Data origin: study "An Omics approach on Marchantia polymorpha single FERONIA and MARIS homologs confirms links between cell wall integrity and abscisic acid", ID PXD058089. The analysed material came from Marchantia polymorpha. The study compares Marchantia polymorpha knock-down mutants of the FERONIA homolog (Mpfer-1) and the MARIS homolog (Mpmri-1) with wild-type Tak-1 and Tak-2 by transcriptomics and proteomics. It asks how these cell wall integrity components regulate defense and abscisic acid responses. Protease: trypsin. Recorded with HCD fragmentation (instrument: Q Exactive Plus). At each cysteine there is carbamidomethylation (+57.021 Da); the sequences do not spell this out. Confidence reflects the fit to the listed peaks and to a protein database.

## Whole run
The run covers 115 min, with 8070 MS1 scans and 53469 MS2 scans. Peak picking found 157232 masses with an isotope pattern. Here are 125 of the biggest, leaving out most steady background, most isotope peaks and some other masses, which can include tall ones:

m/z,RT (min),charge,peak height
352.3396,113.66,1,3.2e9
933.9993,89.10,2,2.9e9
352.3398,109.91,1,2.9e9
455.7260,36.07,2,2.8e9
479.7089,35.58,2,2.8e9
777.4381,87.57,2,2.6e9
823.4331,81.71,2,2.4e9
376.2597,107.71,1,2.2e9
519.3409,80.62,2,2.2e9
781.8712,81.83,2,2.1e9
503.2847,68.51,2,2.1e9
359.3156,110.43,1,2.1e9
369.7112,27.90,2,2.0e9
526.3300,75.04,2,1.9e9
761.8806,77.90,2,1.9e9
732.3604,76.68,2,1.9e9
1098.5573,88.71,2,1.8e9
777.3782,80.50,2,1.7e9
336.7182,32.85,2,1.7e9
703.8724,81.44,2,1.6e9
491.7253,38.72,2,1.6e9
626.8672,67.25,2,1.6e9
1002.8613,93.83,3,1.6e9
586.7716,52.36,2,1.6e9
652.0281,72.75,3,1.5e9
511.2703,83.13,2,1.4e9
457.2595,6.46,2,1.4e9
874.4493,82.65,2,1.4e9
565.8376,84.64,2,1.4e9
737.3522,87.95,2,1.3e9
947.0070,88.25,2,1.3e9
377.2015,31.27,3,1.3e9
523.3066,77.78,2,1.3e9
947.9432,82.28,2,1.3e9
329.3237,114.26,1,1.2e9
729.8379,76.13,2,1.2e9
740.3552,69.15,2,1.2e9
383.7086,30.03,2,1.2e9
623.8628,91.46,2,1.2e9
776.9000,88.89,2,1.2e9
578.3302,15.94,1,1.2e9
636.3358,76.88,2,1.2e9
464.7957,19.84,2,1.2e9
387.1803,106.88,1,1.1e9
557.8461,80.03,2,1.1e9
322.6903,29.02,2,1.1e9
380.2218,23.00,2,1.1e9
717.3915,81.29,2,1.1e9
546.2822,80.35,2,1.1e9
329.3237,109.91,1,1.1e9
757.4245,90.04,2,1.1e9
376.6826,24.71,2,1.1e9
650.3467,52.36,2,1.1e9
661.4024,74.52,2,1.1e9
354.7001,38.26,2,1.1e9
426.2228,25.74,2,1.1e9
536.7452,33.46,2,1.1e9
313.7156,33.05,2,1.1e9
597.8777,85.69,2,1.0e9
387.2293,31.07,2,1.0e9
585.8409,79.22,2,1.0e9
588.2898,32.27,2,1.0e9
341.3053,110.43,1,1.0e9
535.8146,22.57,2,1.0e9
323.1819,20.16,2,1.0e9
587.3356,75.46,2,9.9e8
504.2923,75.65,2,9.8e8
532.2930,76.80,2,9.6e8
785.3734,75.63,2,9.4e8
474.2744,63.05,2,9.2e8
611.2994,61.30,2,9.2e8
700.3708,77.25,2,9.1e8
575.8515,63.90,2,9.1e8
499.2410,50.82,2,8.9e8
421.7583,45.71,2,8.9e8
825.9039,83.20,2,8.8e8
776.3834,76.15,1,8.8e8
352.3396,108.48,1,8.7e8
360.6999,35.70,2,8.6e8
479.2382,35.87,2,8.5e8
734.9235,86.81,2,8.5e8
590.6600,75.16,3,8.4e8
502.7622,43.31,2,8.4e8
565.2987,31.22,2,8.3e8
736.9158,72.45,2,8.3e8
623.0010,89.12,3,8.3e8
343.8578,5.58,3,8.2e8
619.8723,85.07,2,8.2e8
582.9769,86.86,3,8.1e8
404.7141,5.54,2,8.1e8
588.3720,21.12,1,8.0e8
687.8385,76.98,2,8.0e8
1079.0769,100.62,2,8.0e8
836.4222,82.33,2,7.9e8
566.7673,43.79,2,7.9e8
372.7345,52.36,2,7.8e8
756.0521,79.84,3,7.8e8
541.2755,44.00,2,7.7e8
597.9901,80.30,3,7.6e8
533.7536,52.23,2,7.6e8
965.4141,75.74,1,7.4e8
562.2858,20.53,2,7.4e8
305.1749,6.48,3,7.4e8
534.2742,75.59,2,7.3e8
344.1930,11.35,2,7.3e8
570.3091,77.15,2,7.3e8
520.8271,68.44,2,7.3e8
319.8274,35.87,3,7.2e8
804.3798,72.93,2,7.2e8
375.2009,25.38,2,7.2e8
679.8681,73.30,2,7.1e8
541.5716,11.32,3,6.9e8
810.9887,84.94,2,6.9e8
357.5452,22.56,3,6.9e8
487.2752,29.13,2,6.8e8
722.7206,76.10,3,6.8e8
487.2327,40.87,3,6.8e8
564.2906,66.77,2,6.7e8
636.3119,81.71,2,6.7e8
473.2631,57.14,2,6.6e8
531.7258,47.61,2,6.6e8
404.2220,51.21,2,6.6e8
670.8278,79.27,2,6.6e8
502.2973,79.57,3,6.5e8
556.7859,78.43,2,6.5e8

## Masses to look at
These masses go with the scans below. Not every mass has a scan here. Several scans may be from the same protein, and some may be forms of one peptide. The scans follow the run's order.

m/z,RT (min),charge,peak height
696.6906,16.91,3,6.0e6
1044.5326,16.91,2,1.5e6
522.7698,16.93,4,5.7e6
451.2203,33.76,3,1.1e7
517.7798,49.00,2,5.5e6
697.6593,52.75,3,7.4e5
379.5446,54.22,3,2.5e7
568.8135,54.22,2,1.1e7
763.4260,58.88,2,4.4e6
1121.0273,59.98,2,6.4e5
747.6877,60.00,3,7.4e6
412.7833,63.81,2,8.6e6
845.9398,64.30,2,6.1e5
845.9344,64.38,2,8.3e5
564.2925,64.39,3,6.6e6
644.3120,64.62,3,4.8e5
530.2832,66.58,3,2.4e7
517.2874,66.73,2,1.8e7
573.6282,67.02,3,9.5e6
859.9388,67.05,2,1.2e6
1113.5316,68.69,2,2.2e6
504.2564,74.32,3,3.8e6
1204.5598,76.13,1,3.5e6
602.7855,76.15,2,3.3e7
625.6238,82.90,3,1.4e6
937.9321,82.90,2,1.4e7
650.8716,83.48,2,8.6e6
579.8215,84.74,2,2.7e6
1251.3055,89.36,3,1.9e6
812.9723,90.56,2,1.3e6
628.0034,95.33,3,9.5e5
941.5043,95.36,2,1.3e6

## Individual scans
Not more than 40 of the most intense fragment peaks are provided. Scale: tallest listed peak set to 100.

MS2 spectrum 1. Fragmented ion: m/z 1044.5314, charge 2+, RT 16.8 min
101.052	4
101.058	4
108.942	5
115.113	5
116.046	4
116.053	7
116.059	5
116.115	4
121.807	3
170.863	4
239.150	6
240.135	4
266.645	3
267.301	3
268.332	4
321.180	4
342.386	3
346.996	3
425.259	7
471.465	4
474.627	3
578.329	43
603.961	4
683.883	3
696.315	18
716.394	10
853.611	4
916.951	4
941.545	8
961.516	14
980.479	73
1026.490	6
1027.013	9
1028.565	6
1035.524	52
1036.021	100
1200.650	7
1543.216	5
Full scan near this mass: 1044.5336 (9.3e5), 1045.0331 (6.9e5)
Assignment: QKEEGSSAAATSPKPAVQSSK [90%]
Interpreted peaks: 239.150 (b2-18), 240.135 (b2-17), 321.180 (y3), 716.394 (y7), 941.545 (y9), 1028.565 (y10), 1035.524 (p-18(2+)), 1036.021 (p-17(2+)), 1200.650 (y12)

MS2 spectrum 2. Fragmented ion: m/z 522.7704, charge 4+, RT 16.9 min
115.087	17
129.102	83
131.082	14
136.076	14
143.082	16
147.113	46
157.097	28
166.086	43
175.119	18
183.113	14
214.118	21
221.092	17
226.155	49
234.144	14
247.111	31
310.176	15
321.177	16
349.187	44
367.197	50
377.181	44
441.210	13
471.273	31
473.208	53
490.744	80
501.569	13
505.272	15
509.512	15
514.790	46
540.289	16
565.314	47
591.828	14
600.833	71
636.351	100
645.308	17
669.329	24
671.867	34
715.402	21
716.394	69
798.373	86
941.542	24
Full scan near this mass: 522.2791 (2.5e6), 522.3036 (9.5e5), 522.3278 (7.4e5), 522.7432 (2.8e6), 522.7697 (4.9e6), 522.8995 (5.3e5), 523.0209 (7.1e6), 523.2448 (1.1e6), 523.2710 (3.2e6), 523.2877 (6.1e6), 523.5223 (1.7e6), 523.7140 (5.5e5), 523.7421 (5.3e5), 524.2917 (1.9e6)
Same neutral mass as scan 1, in a different charge state and at about the same time. Recurring here: that scan's y3, y7 and y9.
Assignment: QKEEGSSAAATSPKPAVQSSK [99%]
Interpreted peaks: 129.102 (y1-18), 147.113 (y1), 214.118 (AAA internal), 234.144 (y2), 310.176 (y6(2+)), 321.177 (y3), 471.273 (y9(2+)), 514.790 (y10(2+)), 565.314 (y11(2+)), 591.828 (y12-18(2+)), 600.833 (y12(2+)), 636.351 (y13(2+)), 671.867 (y14(2+)), 716.394 (y7), 941.542 (y9)

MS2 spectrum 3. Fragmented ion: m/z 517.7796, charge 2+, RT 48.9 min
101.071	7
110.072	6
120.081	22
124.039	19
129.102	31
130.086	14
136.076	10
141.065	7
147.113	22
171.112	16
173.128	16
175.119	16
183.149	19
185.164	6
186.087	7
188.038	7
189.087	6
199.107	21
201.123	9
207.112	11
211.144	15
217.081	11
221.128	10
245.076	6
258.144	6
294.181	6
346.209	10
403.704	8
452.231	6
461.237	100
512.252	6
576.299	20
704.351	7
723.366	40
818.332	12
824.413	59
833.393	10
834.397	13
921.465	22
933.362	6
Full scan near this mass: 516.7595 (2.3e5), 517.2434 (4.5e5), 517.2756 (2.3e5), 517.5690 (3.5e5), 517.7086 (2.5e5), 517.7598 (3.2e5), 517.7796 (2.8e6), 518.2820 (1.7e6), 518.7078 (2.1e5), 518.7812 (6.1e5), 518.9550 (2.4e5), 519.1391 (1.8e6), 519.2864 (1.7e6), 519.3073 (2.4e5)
Assignment: LPTFTEAQK [99%]
Interpreted peaks: 101.071 (imm Q), 120.081 (imm F), 129.102 (y1-18), 130.086 (y1-17), 147.113 (y1), 171.112 (PT-28 internal), 183.149 (a2), 199.107 (PT internal), 211.144 (b2), 258.144 (y2-17), 294.181 (b3-18), 346.209 (y3), 403.704 (y7-18(2+)), 452.231 (y8-18(2+)), 461.237 (y8(2+)), 576.299 (y5), 723.366 (y6), 824.413 (y7), 921.465 (y8)

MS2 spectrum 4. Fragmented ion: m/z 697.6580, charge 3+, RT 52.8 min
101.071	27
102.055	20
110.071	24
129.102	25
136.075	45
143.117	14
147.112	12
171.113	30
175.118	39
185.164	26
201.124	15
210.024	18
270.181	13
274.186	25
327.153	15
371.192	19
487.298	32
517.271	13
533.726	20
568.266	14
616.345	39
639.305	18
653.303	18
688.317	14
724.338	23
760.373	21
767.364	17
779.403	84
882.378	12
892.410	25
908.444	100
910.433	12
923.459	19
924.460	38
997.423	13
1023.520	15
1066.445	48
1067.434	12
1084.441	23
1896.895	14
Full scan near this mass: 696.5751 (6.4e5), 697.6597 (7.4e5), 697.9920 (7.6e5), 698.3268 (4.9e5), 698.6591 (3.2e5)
Assignment: LEHTSAQDDSVEYENVVR [99%]
Interpreted peaks: 101.071 (imm Q), 102.055 (imm E), 110.071 (imm H), 136.075 (imm Y), 175.118 (y1), 274.186 (y2), 487.298 (y4), 533.726 (b10-18(2+)), 568.266 (b5), 616.345 (y5), 639.305 (b6), 767.364 (b7), 779.403 (y6), 882.378 (b8), 908.444 (y7), 997.423 (b9), 1066.445 (b10-18), 1067.434 (b10-17), 1084.441 (b10)

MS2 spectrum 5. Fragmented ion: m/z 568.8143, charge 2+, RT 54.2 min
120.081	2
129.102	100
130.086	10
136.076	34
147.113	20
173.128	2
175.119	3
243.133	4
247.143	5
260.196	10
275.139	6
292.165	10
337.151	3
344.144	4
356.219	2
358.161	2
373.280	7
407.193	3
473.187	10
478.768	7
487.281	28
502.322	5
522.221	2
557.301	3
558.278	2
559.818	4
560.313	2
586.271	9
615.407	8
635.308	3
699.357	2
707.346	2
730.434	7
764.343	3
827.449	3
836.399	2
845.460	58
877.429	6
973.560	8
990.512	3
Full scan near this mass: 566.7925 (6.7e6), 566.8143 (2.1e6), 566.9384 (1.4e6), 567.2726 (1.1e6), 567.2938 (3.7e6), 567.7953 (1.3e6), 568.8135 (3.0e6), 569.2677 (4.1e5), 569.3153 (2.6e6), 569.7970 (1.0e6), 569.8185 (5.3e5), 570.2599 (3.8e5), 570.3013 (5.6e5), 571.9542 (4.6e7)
Assignment: YKDDIELLK [99%]
Interpreted peaks: 129.102 (y1-18), 130.086 (y1-17), 136.076 (imm Y), 147.113 (y1), 243.133 (IE internal), 260.196 (y2), 275.139 (b2-17), 292.165 (b2), 344.144 (DDI internal), 356.219 (IEL internal), 358.161 (DIE internal), 373.280 (y3), 407.193 (b3), 473.187 (DDIE internal), 478.768 (y8-17(2+)), 487.281 (y8(2+)), 502.322 (y4), 522.221 (b4), 615.407 (y5), 635.308 (b5), 730.434 (y6), 764.343 (b6), 827.449 (y7-18), 845.460 (y7), 877.429 (b7), 973.560 (y8), 990.512 (b8)

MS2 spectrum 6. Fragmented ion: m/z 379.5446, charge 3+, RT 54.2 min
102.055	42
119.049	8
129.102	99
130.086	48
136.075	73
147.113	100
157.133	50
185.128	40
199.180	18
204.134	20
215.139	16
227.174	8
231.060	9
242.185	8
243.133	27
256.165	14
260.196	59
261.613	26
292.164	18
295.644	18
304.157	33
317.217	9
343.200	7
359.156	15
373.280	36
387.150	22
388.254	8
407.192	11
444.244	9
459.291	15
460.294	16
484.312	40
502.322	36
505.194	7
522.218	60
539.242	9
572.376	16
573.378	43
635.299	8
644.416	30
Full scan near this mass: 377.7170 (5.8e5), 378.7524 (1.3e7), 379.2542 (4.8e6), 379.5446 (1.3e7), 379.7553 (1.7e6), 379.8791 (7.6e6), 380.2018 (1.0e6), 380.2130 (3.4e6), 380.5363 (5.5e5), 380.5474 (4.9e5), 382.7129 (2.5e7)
The same neutral mass as scan 5, at another charge and at about the same time. The peaks in common include that scan's b2, b3, b4, b5, y1, y2, y3 and y4.
Assignment: YKDDIELLK [99%]
Interpreted peaks: 102.055 (imm E), 129.102 (y1-18), 130.086 (y1-17), 136.075 (imm Y), 147.113 (y1), 199.180 (LL-28 internal), 215.139 (IE-28 internal), 227.174 (LL internal), 231.060 (DD internal), 242.185 (y2-18), 243.133 (IE internal), 260.196 (y2), 261.613 (b4(2+)), 292.164 (b2), 359.156 (KDD internal), 373.280 (y3), 407.192 (b3), 484.312 (y4-18), 502.322 (y4), 505.194 (b4-17), 522.218 (b4), 635.299 (b5)

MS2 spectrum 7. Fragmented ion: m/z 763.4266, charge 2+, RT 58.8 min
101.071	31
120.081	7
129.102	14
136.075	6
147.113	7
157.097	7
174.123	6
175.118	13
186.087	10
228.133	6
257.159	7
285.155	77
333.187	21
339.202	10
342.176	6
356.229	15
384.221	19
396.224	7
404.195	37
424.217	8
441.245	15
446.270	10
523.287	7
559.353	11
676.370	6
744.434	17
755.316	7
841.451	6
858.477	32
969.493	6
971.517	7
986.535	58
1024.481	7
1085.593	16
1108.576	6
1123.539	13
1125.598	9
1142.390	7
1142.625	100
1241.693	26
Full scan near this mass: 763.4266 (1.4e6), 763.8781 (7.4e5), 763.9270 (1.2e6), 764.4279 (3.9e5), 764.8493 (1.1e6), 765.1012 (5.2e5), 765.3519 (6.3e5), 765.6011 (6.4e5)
Assignment: VGQVGVQNGQLLSAR [99%]
Interpreted peaks: 101.071 (imm Q), 129.102 (a2), 157.097 (b2), 175.118 (y1), 186.087 (GQ internal), 228.133 (QV internal), 257.159 (a3), 285.155 (b3), 333.187 (y3), 342.176 (VQN internal), 356.229 (a4), 384.221 (b4), 424.217 (b5-17), 441.245 (b5), 446.270 (y4), 523.287 (b6-17), 559.353 (y5), 676.370 (y13-18(2+)), 744.434 (y7), 841.451 (y8-17), 858.477 (y8), 986.535 (y9), 1125.598 (y11-17), 1142.625 (y11), 1241.693 (y12)

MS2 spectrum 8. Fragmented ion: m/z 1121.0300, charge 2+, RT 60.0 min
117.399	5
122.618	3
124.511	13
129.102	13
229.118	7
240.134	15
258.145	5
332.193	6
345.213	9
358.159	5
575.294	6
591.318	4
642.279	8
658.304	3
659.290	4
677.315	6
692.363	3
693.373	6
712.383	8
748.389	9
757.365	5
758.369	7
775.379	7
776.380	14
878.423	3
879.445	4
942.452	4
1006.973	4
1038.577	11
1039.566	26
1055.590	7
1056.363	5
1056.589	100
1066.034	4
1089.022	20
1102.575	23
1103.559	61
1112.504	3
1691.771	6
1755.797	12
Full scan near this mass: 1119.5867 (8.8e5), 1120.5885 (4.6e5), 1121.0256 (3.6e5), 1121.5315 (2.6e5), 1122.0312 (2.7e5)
Assignment: VEEKPAM(ox)ETSSSFVQGWQGK [90%]
Interpreted peaks: 129.102 (y1-18), 229.118 (b2), 332.193 (y3), 358.159 (b3), 575.294 (y5), 942.452 (y17(2+)), 1006.973 (y18(2+)), 1089.022 (p-64(2+)), 1755.797 (y16)

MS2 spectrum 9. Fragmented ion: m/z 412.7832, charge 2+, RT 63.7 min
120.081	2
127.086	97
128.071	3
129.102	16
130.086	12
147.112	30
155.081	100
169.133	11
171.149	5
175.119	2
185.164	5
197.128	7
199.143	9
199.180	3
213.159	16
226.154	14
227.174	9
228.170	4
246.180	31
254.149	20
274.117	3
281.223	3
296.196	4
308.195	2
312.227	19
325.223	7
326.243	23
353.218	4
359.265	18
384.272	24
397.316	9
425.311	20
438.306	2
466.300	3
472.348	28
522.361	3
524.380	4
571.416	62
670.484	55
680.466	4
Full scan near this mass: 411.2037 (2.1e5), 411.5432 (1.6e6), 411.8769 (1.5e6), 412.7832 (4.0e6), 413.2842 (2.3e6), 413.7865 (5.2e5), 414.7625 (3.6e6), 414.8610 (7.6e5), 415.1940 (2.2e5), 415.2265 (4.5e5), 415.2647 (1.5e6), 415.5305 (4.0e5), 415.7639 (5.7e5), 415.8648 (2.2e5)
Assignment: GPVVLLVK [99%]
Interpreted peaks: 127.086 (a2), 129.102 (y1-18), 130.086 (y1-17), 147.112 (y1), 155.081 (b2), 169.133 (PV-28 internal), 171.149 (VV-28 internal), 185.164 (VL-28 internal), 197.128 (PV internal), 199.143 (VV internal), 199.180 (LL-28 internal), 213.159 (VL internal), 226.154 (a3), 227.174 (LL internal), 228.170 (y2-18), 246.180 (y2), 254.149 (b3), 296.196 (PVV internal), 312.227 (VVL internal), 325.223 (a4), 326.243 (VLL internal), 353.218 (b4), 359.265 (y3), 384.272 (y7(2+)), 425.311 (VVLL internal), 438.306 (a5), 466.300 (b5), 472.348 (y4), 522.361 (PVVLL internal), 571.416 (y5), 670.484 (y6)

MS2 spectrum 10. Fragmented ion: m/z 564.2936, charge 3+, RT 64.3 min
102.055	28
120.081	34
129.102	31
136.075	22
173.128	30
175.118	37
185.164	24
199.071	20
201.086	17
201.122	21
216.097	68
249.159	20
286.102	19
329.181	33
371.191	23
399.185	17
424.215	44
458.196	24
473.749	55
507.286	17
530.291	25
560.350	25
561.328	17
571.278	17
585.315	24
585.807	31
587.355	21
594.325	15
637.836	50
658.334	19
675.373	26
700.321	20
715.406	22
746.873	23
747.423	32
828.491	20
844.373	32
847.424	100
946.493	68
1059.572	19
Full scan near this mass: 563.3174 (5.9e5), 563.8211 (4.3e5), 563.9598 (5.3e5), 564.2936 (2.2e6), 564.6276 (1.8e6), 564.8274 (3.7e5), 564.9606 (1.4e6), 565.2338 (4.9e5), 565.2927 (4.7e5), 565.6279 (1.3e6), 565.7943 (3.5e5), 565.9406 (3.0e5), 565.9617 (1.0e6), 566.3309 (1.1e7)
Assignment: ESSLSQIVGDDGSLKR [99%]
Interpreted peaks: 102.055 (a1), 173.128 (SL-28 internal), 175.118 (y1), 199.071 (b2-18), 201.122 (SL internal), 216.097 (SQ internal), 286.102 (b3-18), 329.181 (LSQ internal), 399.185 (b4-18), 424.215 (y8(2+)), 473.749 (y9(2+)), 530.291 (y10(2+)), 560.350 (y5), 585.315 (y11-18(2+)), 585.807 (y11-17(2+)), 594.325 (y11(2+)), 637.836 (y12(2+)), 675.373 (y6), 847.424 (y8), 946.493 (y9), 1059.572 (y10)

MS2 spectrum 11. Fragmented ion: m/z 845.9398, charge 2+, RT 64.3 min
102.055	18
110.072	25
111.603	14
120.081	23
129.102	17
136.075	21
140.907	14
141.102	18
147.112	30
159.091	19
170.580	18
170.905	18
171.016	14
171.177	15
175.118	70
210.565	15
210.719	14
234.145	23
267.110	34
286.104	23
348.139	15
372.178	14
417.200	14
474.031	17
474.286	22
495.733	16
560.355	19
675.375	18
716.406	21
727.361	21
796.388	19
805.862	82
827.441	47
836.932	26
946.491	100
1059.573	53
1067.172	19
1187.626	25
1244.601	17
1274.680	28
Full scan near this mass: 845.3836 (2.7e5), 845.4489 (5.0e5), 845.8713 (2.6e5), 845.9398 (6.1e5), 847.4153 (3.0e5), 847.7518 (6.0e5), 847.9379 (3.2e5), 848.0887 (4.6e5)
Same neutral mass as scan 10, in a different charge state and at about the same time. Recurring here: that scan's y1, y5, y6, y9 and y10.
Assignment: ESSLSQIVGDDGSLKR [90%]
Interpreted peaks: 102.055 (a1), 175.118 (y1), 286.104 (b3-18), 417.200 (b4), 560.355 (y5), 675.375 (y6), 727.361 (b7-18), 836.932 (p-18(2+)), 946.491 (y9), 1059.573 (y10), 1187.626 (y11), 1274.680 (y12)

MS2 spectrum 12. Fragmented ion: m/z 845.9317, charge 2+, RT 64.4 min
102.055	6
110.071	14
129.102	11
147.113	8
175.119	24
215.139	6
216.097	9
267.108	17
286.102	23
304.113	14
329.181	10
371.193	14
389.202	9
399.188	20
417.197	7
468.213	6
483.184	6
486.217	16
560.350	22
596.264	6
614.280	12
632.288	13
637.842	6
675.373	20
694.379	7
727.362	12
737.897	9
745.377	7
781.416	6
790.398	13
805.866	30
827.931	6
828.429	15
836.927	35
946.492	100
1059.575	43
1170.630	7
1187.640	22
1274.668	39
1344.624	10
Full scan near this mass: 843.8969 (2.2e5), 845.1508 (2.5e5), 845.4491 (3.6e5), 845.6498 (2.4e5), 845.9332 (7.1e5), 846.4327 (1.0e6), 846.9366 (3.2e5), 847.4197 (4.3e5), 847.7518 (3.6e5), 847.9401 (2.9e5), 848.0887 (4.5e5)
The same neutral mass as scan 10, at another charge and at about the same time. The peaks in common include scan 10's y1, y5, y6, y9, y10 and y12(2+).
Assignment: ESSLSQIVGDDGSLKR [99%]
Interpreted peaks: 102.055 (a1), 175.119 (y1), 216.097 (SQ internal), 286.102 (b3-18), 304.113 (b3), 329.181 (LSQ internal), 389.202 (a4), 399.188 (b4-18), 417.197 (b4), 486.217 (b5-18), 560.350 (y5), 614.280 (b6-18), 632.288 (b6), 637.842 (y12(2+)), 675.373 (y6), 694.379 (y13(2+)), 727.362 (b7-18), 737.897 (y14(2+)), 745.377 (b7), 781.416 (y15(2+)), 790.398 (y7), 836.927 (p-18(2+)), 946.492 (y9), 1059.575 (y10), 1187.640 (y11), 1274.668 (y12)

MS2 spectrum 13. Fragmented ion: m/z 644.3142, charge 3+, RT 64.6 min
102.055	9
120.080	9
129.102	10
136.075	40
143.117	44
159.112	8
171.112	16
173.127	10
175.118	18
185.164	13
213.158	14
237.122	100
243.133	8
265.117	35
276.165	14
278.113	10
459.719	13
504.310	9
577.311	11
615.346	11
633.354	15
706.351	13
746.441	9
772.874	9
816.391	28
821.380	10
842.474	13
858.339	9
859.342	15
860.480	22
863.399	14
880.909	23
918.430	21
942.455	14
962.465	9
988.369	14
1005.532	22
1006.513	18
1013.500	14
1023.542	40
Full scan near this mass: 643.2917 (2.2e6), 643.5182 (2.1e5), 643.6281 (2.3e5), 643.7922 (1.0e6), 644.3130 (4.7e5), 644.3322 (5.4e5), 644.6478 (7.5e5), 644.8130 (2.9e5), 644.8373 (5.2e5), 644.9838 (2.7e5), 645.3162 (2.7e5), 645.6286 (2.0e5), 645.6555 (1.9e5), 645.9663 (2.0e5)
Assignment: GLESGLRNDAPDESIAMR [99%]
Interpreted peaks: 102.055 (imm E), 143.117 (a2), 171.112 (b2), 175.118 (y1), 459.719 (y8(2+)), 577.311 (y5), 706.351 (y6), 772.874 (y14(2+)), 816.391 (y15(2+)), 821.380 (y7), 880.909 (y16(2+)), 918.430 (y8), 942.455 (b9), 1013.500 (b10)

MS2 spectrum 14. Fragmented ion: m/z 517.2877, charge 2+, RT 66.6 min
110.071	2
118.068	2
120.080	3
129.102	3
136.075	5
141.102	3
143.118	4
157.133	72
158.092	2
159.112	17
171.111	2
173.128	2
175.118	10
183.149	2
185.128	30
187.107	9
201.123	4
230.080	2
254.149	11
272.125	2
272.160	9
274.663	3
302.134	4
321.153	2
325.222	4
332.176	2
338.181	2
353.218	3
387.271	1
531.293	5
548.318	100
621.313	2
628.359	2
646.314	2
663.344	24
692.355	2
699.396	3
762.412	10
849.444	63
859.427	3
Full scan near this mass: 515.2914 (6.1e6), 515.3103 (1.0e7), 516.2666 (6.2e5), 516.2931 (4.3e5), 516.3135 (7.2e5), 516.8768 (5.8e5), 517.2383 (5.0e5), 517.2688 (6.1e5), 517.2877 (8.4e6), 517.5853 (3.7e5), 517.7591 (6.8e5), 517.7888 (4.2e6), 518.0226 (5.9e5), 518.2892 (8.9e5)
Assignment: ALSVDPLYR [99%]
Interpreted peaks: 136.075 (imm Y), 157.133 (a2), 158.092 (y1-17), 159.112 (SV-28 internal), 173.128 (LS-28 internal), 175.118 (y1), 185.128 (b2), 187.107 (SV internal), 201.123 (LS internal), 254.149 (b3-18), 272.160 (b3), 274.663 (y4(2+)), 302.134 (SVD internal), 321.153 (y2-17), 332.176 (y5(2+)), 338.181 (y2), 353.218 (b4-18), 531.293 (y4-17), 548.318 (y4), 646.314 (y5-17), 663.344 (y5), 762.412 (y6), 849.444 (y7)

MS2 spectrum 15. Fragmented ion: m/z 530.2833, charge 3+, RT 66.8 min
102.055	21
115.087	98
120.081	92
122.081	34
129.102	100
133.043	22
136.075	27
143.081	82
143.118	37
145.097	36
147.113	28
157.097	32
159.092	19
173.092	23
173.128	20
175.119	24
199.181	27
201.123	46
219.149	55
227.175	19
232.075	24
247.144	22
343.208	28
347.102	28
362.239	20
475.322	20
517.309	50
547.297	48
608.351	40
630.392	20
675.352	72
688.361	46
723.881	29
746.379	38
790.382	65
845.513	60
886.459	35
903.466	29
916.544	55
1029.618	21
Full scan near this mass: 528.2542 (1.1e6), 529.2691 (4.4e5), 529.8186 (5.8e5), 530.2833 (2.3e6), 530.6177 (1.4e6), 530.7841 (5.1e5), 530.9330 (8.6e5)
Assignment: AAACGELAGLAEISKK [99%]
Interpreted peaks: 102.055 (imm E), 115.087 (a2), 129.102 (y1-18), 133.043 (imm C(cam)), 143.081 (b2), 147.113 (y1), 347.102 (CGE internal), 362.239 (y3), 475.322 (y4), 608.351 (y12(2+)), 688.361 (y13(2+)), 723.881 (y14(2+)), 845.513 (y8), 916.544 (y9), 1029.618 (y10)

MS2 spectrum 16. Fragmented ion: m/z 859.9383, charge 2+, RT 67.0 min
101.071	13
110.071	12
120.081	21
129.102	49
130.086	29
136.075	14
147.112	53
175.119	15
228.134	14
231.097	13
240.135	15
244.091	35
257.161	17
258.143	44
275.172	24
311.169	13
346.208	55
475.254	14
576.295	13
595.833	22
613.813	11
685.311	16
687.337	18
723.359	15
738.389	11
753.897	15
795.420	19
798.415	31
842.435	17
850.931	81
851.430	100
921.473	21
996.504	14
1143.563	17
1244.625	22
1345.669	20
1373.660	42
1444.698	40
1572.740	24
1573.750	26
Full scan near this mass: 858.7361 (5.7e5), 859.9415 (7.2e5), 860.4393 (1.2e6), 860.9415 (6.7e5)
Relative to scan 3, this peptide measures about 684.32 Da heavier. Recurring here: scan 3's y1, y3, y5, y6 and y8.
Assignment: ENIGDRLPTFTEAQK [99%]
Interpreted peaks: 101.071 (imm Q), 120.081 (imm F), 129.102 (y1-18), 130.086 (y1-17), 147.112 (y1), 228.134 (NI internal), 231.097 (TE internal), 244.091 (b2), 257.161 (y2-18), 258.143 (y2-17), 275.172 (y2), 346.208 (y3), 475.254 (y4), 576.295 (y5), 595.833 (y10(2+)), 613.813 (b11-18(2+)), 687.337 (b12(2+)), 723.359 (y6), 738.389 (y13(2+)), 795.420 (y14(2+)), 798.415 (b7), 850.931 (p-18(2+)), 851.430 (p-17(2+)), 921.473 (y8), 996.504 (b9), 1143.563 (b10), 1244.625 (b11), 1345.669 (y12-17), 1373.660 (b12), 1444.698 (b13), 1572.740 (b14), 1573.750 (b14+i)

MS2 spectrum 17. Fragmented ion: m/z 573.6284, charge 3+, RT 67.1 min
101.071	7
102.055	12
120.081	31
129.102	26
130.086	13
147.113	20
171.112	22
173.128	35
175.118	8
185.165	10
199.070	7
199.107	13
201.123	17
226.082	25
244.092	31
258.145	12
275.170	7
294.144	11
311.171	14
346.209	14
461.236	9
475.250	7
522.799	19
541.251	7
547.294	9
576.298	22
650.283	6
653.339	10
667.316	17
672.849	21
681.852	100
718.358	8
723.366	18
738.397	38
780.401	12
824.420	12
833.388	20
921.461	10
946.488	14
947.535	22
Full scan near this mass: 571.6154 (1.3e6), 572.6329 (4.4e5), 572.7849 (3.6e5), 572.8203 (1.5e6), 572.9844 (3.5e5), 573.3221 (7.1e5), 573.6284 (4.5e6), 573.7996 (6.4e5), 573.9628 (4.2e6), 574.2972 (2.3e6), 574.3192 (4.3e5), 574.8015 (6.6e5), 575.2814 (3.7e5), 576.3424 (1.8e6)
Same neutral mass as scan 16, in a different charge state and at about the same time. The peaks in common include that scan's y1, y2, y3, y4, y5, y6, y8 and y13(2+).
Assignment: ENIGDRLPTFTEAQK [99%]
Interpreted peaks: 101.071 (imm Q), 102.055 (a1), 120.081 (imm F), 129.102 (y1-18), 130.086 (y1-17), 147.113 (y1), 171.112 (IG internal), 199.107 (PT internal), 226.082 (b2-18), 244.092 (b2), 258.145 (y2-17), 275.170 (y2), 346.209 (y3), 461.236 (y8(2+)), 475.250 (y4), 576.298 (y5), 653.339 (y11(2+)), 667.316 (b6-18), 672.849 (y12-18(2+)), 681.852 (y12(2+)), 723.366 (y6), 738.397 (y13(2+)), 780.401 (b7-18), 824.420 (y7), 921.461 (y8)

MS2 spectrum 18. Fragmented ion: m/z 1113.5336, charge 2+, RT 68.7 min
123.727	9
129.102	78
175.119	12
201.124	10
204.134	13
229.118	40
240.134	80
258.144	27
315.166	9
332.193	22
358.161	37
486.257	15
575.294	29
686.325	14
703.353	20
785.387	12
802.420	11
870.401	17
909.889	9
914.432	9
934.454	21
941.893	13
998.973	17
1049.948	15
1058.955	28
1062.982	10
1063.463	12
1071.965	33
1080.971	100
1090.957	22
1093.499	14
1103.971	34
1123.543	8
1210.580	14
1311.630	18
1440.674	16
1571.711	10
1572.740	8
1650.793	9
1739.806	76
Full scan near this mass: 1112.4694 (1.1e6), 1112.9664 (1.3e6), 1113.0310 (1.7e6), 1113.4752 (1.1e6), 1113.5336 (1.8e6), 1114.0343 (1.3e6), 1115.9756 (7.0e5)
Assignment: VEEKPAMETSSSFVQGWQGK isolated at M+1 [99%]
Interpreted peaks: 129.102 (y1-18), 201.124 (a2), 204.134 (y2), 229.118 (b2), 240.134 (EK-18 internal), 258.144 (EK internal), 315.166 (y3-17), 332.193 (y3), 358.161 (b3), 486.257 (b4), 575.294 (y5), 686.325 (y6-17), 703.353 (y6), 785.387 (b7), 802.420 (y7), 870.401 (y16(2+)), 914.432 (b8), 934.454 (y17(2+)), 998.973 (y18(2+)), 1123.543 (y10), 1210.580 (y11), 1311.630 (y12), 1440.674 (y13), 1571.711 (y14), 1739.806 (y16)

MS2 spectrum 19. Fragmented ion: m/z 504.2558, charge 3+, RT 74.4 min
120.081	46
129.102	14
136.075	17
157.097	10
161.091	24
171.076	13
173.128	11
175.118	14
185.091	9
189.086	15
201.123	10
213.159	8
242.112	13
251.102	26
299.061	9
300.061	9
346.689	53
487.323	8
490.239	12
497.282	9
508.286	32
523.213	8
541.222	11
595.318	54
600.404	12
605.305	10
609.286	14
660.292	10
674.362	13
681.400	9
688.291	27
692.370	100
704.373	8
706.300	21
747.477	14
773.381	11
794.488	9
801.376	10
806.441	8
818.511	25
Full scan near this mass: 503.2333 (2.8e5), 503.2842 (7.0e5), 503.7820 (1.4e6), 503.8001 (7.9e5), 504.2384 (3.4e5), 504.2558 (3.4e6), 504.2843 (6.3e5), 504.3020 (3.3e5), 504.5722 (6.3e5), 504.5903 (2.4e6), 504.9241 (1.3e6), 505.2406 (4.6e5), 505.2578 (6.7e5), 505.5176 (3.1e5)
Assignment: EEDKGFIPSSVFR [90%]
Interpreted peaks: 120.081 (imm F), 157.097 (PS-28 internal), 175.118 (y1), 185.091 (PS internal), 346.689 (y6(2+)), 508.286 (y4), 541.222 (b5-18), 595.318 (y5), 674.362 (y6-18), 688.291 (b6-18), 692.370 (y6), 706.300 (b6), 801.376 (b7-18)

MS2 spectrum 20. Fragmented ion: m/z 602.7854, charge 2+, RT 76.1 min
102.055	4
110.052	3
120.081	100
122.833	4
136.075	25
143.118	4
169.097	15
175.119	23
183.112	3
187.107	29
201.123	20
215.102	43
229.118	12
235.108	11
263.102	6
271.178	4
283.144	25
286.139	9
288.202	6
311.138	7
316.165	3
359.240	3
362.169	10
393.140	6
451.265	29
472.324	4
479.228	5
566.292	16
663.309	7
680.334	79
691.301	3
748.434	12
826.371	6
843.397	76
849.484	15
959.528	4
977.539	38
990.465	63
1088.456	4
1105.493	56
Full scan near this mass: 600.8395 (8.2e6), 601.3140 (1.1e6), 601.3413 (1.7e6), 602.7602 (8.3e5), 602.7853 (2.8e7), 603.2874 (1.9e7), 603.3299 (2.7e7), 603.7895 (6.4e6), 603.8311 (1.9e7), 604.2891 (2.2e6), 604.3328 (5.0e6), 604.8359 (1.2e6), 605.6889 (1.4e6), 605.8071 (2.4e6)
Assignment: VDFYNDYLR [99%]
Interpreted peaks: 120.081 (imm F), 136.075 (imm Y), 175.119 (y1), 187.107 (a2), 215.102 (b2), 235.108 (DF-28 internal), 263.102 (DF internal), 271.178 (y2-17), 283.144 (FY-28 internal), 288.202 (y2), 311.138 (FY internal), 362.169 (b3), 393.140 (YND internal), 451.265 (y3), 566.292 (y4), 663.309 (y5-17), 680.334 (y5), 826.371 (y6-17), 843.397 (y6), 990.465 (y7), 1088.456 (y8-17), 1105.493 (y8)
Looks chimeric with: VEGATFEILAR (2+, m/z 603.33): 229.118 (b2), 286.139 (b3), 359.240 (y3), 472.324 (y4), 748.434 (y6), 849.484 (y7), 977.539 (y9)

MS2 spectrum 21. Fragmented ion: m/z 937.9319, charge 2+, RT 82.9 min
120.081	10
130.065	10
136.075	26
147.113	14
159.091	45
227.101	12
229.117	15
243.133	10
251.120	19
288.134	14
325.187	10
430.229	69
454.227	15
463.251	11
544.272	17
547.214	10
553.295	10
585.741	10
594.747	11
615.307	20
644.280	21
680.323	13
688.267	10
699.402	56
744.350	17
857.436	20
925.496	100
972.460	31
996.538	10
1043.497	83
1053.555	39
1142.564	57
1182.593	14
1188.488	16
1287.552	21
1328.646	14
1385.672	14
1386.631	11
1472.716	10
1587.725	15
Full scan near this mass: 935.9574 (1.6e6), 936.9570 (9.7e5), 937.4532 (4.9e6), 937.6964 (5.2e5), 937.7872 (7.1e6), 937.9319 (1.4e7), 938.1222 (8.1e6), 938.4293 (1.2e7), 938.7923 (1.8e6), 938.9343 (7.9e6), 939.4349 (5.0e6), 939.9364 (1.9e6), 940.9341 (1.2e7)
Assignment: WTDSGWVADLEANPGEK [99%]
Interpreted peaks: 147.113 (y1), 159.091 (imm W), 229.117 (DL internal), 243.133 (LE internal), 288.134 (b2), 430.229 (y4), 544.272 (y5), 547.214 (b5), 615.307 (y6), 744.350 (y7), 857.436 (y8), 972.460 (y9), 1043.497 (y10), 1142.564 (y11), 1328.646 (y12), 1385.672 (y13), 1587.725 (y15)
Looks chimeric with: FMSDGKEETYVVELEGAPEPNIEVK (3+, m/z 937.45): 699.402 (y6), 925.496 (y8), 996.538 (y9), 1053.555 (y10), 1182.593 (y11), 1188.488 (b10), 1287.552 (b11), 1386.631 (b12)

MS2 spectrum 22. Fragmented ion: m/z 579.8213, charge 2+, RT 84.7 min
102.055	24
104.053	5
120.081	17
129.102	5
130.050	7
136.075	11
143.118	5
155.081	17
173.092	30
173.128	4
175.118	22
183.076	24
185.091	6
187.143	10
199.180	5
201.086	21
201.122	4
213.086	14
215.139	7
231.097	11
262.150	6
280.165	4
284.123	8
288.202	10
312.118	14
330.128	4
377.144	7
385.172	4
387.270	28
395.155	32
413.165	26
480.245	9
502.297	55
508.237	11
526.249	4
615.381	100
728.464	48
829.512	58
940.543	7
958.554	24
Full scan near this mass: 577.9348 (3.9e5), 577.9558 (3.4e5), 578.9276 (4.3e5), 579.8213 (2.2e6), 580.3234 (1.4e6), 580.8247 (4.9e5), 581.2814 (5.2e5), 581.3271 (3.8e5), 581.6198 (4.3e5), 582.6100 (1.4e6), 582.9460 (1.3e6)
Assignment: EAETLLDVLR [99%]
Interpreted peaks: 102.055 (a1), 173.092 (a2), 175.118 (y1), 183.076 (b2-18), 187.143 (TL-28 internal), 201.086 (b2), 213.086 (ET-18 internal), 215.139 (TL internal), 231.097 (ET internal), 288.202 (y2), 312.118 (b3-18), 330.128 (b3), 387.270 (y3), 413.165 (b4-18), 502.297 (y4), 526.249 (b5-18), 615.381 (y5), 728.464 (y6), 829.512 (y7), 940.543 (y8-18), 958.554 (y8)

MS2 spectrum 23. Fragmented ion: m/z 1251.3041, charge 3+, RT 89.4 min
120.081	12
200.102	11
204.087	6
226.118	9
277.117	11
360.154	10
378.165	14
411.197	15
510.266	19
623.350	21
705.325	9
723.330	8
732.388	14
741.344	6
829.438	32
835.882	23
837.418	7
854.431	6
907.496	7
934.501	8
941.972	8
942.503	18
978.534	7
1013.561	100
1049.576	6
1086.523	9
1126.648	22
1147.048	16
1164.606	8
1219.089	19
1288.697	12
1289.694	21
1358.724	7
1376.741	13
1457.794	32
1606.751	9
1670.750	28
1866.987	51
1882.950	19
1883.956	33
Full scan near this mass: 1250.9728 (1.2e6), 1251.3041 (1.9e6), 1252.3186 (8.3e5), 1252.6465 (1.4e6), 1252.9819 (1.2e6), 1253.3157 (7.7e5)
Assignment: KVTSEQGVPATFLVPQGQVIPFGAM(ox)DDSIESSGLTK isolated at M+2 [60%]
Interpreted peaks: 120.081 (imm F), 411.197 (PQGQ internal), 510.266 (PQGQV internal), 623.350 (PQGQVI internal), 829.438 (b8), 835.882 (y16(2+)), 934.501 (b18(2+)), 1147.048 (y22(2+)), 1358.724 (b13), 1457.794 (b14), 1606.751 (y16-64), 1670.750 (y16)

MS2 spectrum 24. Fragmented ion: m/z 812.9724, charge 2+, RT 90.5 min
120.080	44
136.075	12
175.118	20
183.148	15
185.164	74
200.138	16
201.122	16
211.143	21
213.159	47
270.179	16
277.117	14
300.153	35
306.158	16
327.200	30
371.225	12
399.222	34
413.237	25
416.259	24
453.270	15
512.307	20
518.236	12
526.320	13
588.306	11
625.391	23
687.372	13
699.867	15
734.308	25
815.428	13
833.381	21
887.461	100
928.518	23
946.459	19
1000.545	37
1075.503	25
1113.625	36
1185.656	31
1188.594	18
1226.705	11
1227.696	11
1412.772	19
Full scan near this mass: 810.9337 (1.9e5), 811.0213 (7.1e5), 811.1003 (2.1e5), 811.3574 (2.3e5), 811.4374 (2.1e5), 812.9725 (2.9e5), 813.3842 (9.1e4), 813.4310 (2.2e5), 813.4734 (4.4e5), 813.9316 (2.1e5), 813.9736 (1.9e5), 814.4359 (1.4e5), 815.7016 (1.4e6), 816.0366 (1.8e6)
Assignment: VIGEILLPEQMLAAK [90%]
Interpreted peaks: 183.148 (LP-28 internal), 185.164 (a2), 200.138 (y2-18), 201.122 (y2-17), 211.143 (LP internal), 213.159 (b2), 270.179 (b3), 300.153 (IGE internal), 371.225 (a4), 399.222 (b4), 413.237 (IGEI internal), 453.270 (LLPE internal), 512.307 (b5), 625.391 (b6), 887.461 (y8), 1000.545 (y9), 1113.625 (y10), 1226.705 (y11), 1412.772 (y13)

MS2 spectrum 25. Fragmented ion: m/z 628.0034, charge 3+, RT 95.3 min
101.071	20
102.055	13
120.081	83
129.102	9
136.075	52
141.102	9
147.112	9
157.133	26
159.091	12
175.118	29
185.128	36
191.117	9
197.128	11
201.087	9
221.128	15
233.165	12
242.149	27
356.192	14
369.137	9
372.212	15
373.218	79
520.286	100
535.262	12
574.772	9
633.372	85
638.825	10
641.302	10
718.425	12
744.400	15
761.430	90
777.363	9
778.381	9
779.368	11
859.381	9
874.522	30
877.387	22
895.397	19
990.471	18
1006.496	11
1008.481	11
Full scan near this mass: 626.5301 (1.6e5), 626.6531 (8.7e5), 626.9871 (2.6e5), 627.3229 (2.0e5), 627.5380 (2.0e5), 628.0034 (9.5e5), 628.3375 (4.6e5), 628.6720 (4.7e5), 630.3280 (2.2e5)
Assignment: LAETYTDTLLQLFPTR [99%]
Interpreted peaks: 101.071 (imm Q), 102.055 (imm E), 120.081 (imm F), 136.075 (imm Y), 157.133 (a2), 175.118 (y1), 185.128 (b2), 201.087 (AE internal), 242.149 (LQ internal), 356.192 (y3-17), 372.212 (y6-18(2+)), 373.218 (y3), 520.286 (y4), 633.372 (y5), 744.400 (y6-17), 761.430 (y6), 874.522 (y7), 877.387 (b8-18), 895.397 (b8), 990.471 (b9-18), 1008.481 (b9)

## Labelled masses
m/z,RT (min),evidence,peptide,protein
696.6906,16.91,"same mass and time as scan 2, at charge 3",QKEEGSSAAATSPKPAVQSSK,CBM20 domain-containing protein (A0AAF6AN82)
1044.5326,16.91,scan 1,QKEEGSSAAATSPKPAVQSSK,CBM20 domain-containing protein (A0AAF6AN82)
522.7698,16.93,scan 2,QKEEGSSAAATSPKPAVQSSK,CBM20 domain-containing protein (A0AAF6AN82)
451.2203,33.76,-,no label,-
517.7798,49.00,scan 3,LPTFTEAQK,Beta-glucosidase (A0A176W777)
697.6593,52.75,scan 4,LEHTSAQDDSVEYENVVR,C-terminal of Roc (COR) domain-containing protein (A0AAF6B275)
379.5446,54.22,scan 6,YKDDIELLK,Beta-glucosidase (A0A176W777)
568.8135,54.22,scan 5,YKDDIELLK,Beta-glucosidase (A0A176W777)
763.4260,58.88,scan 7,VGQVGVQNGQLLSAR,C-terminal of Roc (COR) domain-containing protein (A0AAF6B275)
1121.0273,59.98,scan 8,VEEKPAM(ox)ETSSSFVQGWQGK,CBM20 domain-containing protein (A0AAF6AN82)
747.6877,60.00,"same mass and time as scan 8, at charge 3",VEEKPAM(ox)ETSSSFVQGWQGK,CBM20 domain-containing protein (A0AAF6AN82)
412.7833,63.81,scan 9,GPVVLLVK,CBM20 domain-containing protein (A0AAF6AN82)
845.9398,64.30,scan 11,ESSLSQIVGDDGSLKR,C-terminal of Roc (COR) domain-containing protein (A0AAF6B275)
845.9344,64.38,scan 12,ESSLSQIVGDDGSLKR,C-terminal of Roc (COR) domain-containing protein (A0AAF6B275)
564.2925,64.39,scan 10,ESSLSQIVGDDGSLKR,C-terminal of Roc (COR) domain-containing protein (A0AAF6B275)
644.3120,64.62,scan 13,GLESGLRNDAPDESIAMR,CBM20 domain-containing protein (A0AAF6AN82)
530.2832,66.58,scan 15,AAACGELAGLAEISKK,CBM20 domain-containing protein (A0AAF6AN82)
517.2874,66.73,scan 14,ALSVDPLYR,CBM20 domain-containing protein (A0AAF6AN82)
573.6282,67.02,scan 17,ENIGDRLPTFTEAQK,Beta-glucosidase (A0A176W777)
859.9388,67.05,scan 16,ENIGDRLPTFTEAQK,Beta-glucosidase (A0A176W777)
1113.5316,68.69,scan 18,VEEKPAMETSSSFVQGWQGK isolated at M+1,CBM20 domain-containing protein (A0AAF6AN82)
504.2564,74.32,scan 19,EEDKGFIPSSVFR,C-terminal of Roc (COR) domain-containing protein (A0AAF6B275)
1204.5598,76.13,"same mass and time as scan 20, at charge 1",VDFYNDYLR,Beta-glucosidase (A0A176W777)
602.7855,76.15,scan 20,VDFYNDYLR,Beta-glucosidase (A0A176W777)
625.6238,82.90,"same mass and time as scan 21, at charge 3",WTDSGWVADLEANPGEK,CBM20 domain-containing protein (A0AAF6AN82)
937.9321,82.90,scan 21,WTDSGWVADLEANPGEK,CBM20 domain-containing protein (A0AAF6AN82)
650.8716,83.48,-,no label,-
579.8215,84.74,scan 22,EAETLLDVLR,C-terminal of Roc (COR) domain-containing protein (A0AAF6B275)
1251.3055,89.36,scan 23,KVTSEQGVPATFLVPQGQVIPFGAM(ox)DDSIESSGLTK isolated at M+2 (uncertain),"CBM20 domain-containing protein (A0AAF6AN82), if the peptide is right"
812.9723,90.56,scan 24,VIGEILLPEQMLAAK,C-terminal of Roc (COR) domain-containing protein (A0AAF6B275)
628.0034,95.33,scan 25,LAETYTDTLLQLFPTR,CBM20 domain-containing protein (A0AAF6AN82)
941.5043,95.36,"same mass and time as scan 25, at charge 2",LAETYTDTLLQLFPTR,CBM20 domain-containing protein (A0AAF6AN82)

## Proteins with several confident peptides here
- Scans 1, 2, 8, 9, 13, 14, 15, 18, 21 and 25: 8 peptides of CBM20 domain-containing protein (Mp_1g09300, A0AAF6AN82). These scans cover residues 131-147, 223-242, 525-542, 655-670, 750-757, 844-864, 888-903 and 1155-1163 of its 1205 residues. Scan 23 may belong here too.
- Scans 3, 5, 6, 16, 17 and 20: 4 peptides of Beta-glucosidase (AXG93_115s1620, A0A176W777). These scans cover residues 130-138, 349-363 and 472-480 of its 561 residues.
- Scans 4, 7, 10, 11, 12, 19, 22 and 24: 6 peptides of C-terminal of Roc (COR) domain-containing protein (Mp_3g18460, A0AAF6B275). These scans cover residues 22-39, 61-70, 716-746, 815-827 and 976-990 of its 1325 residues.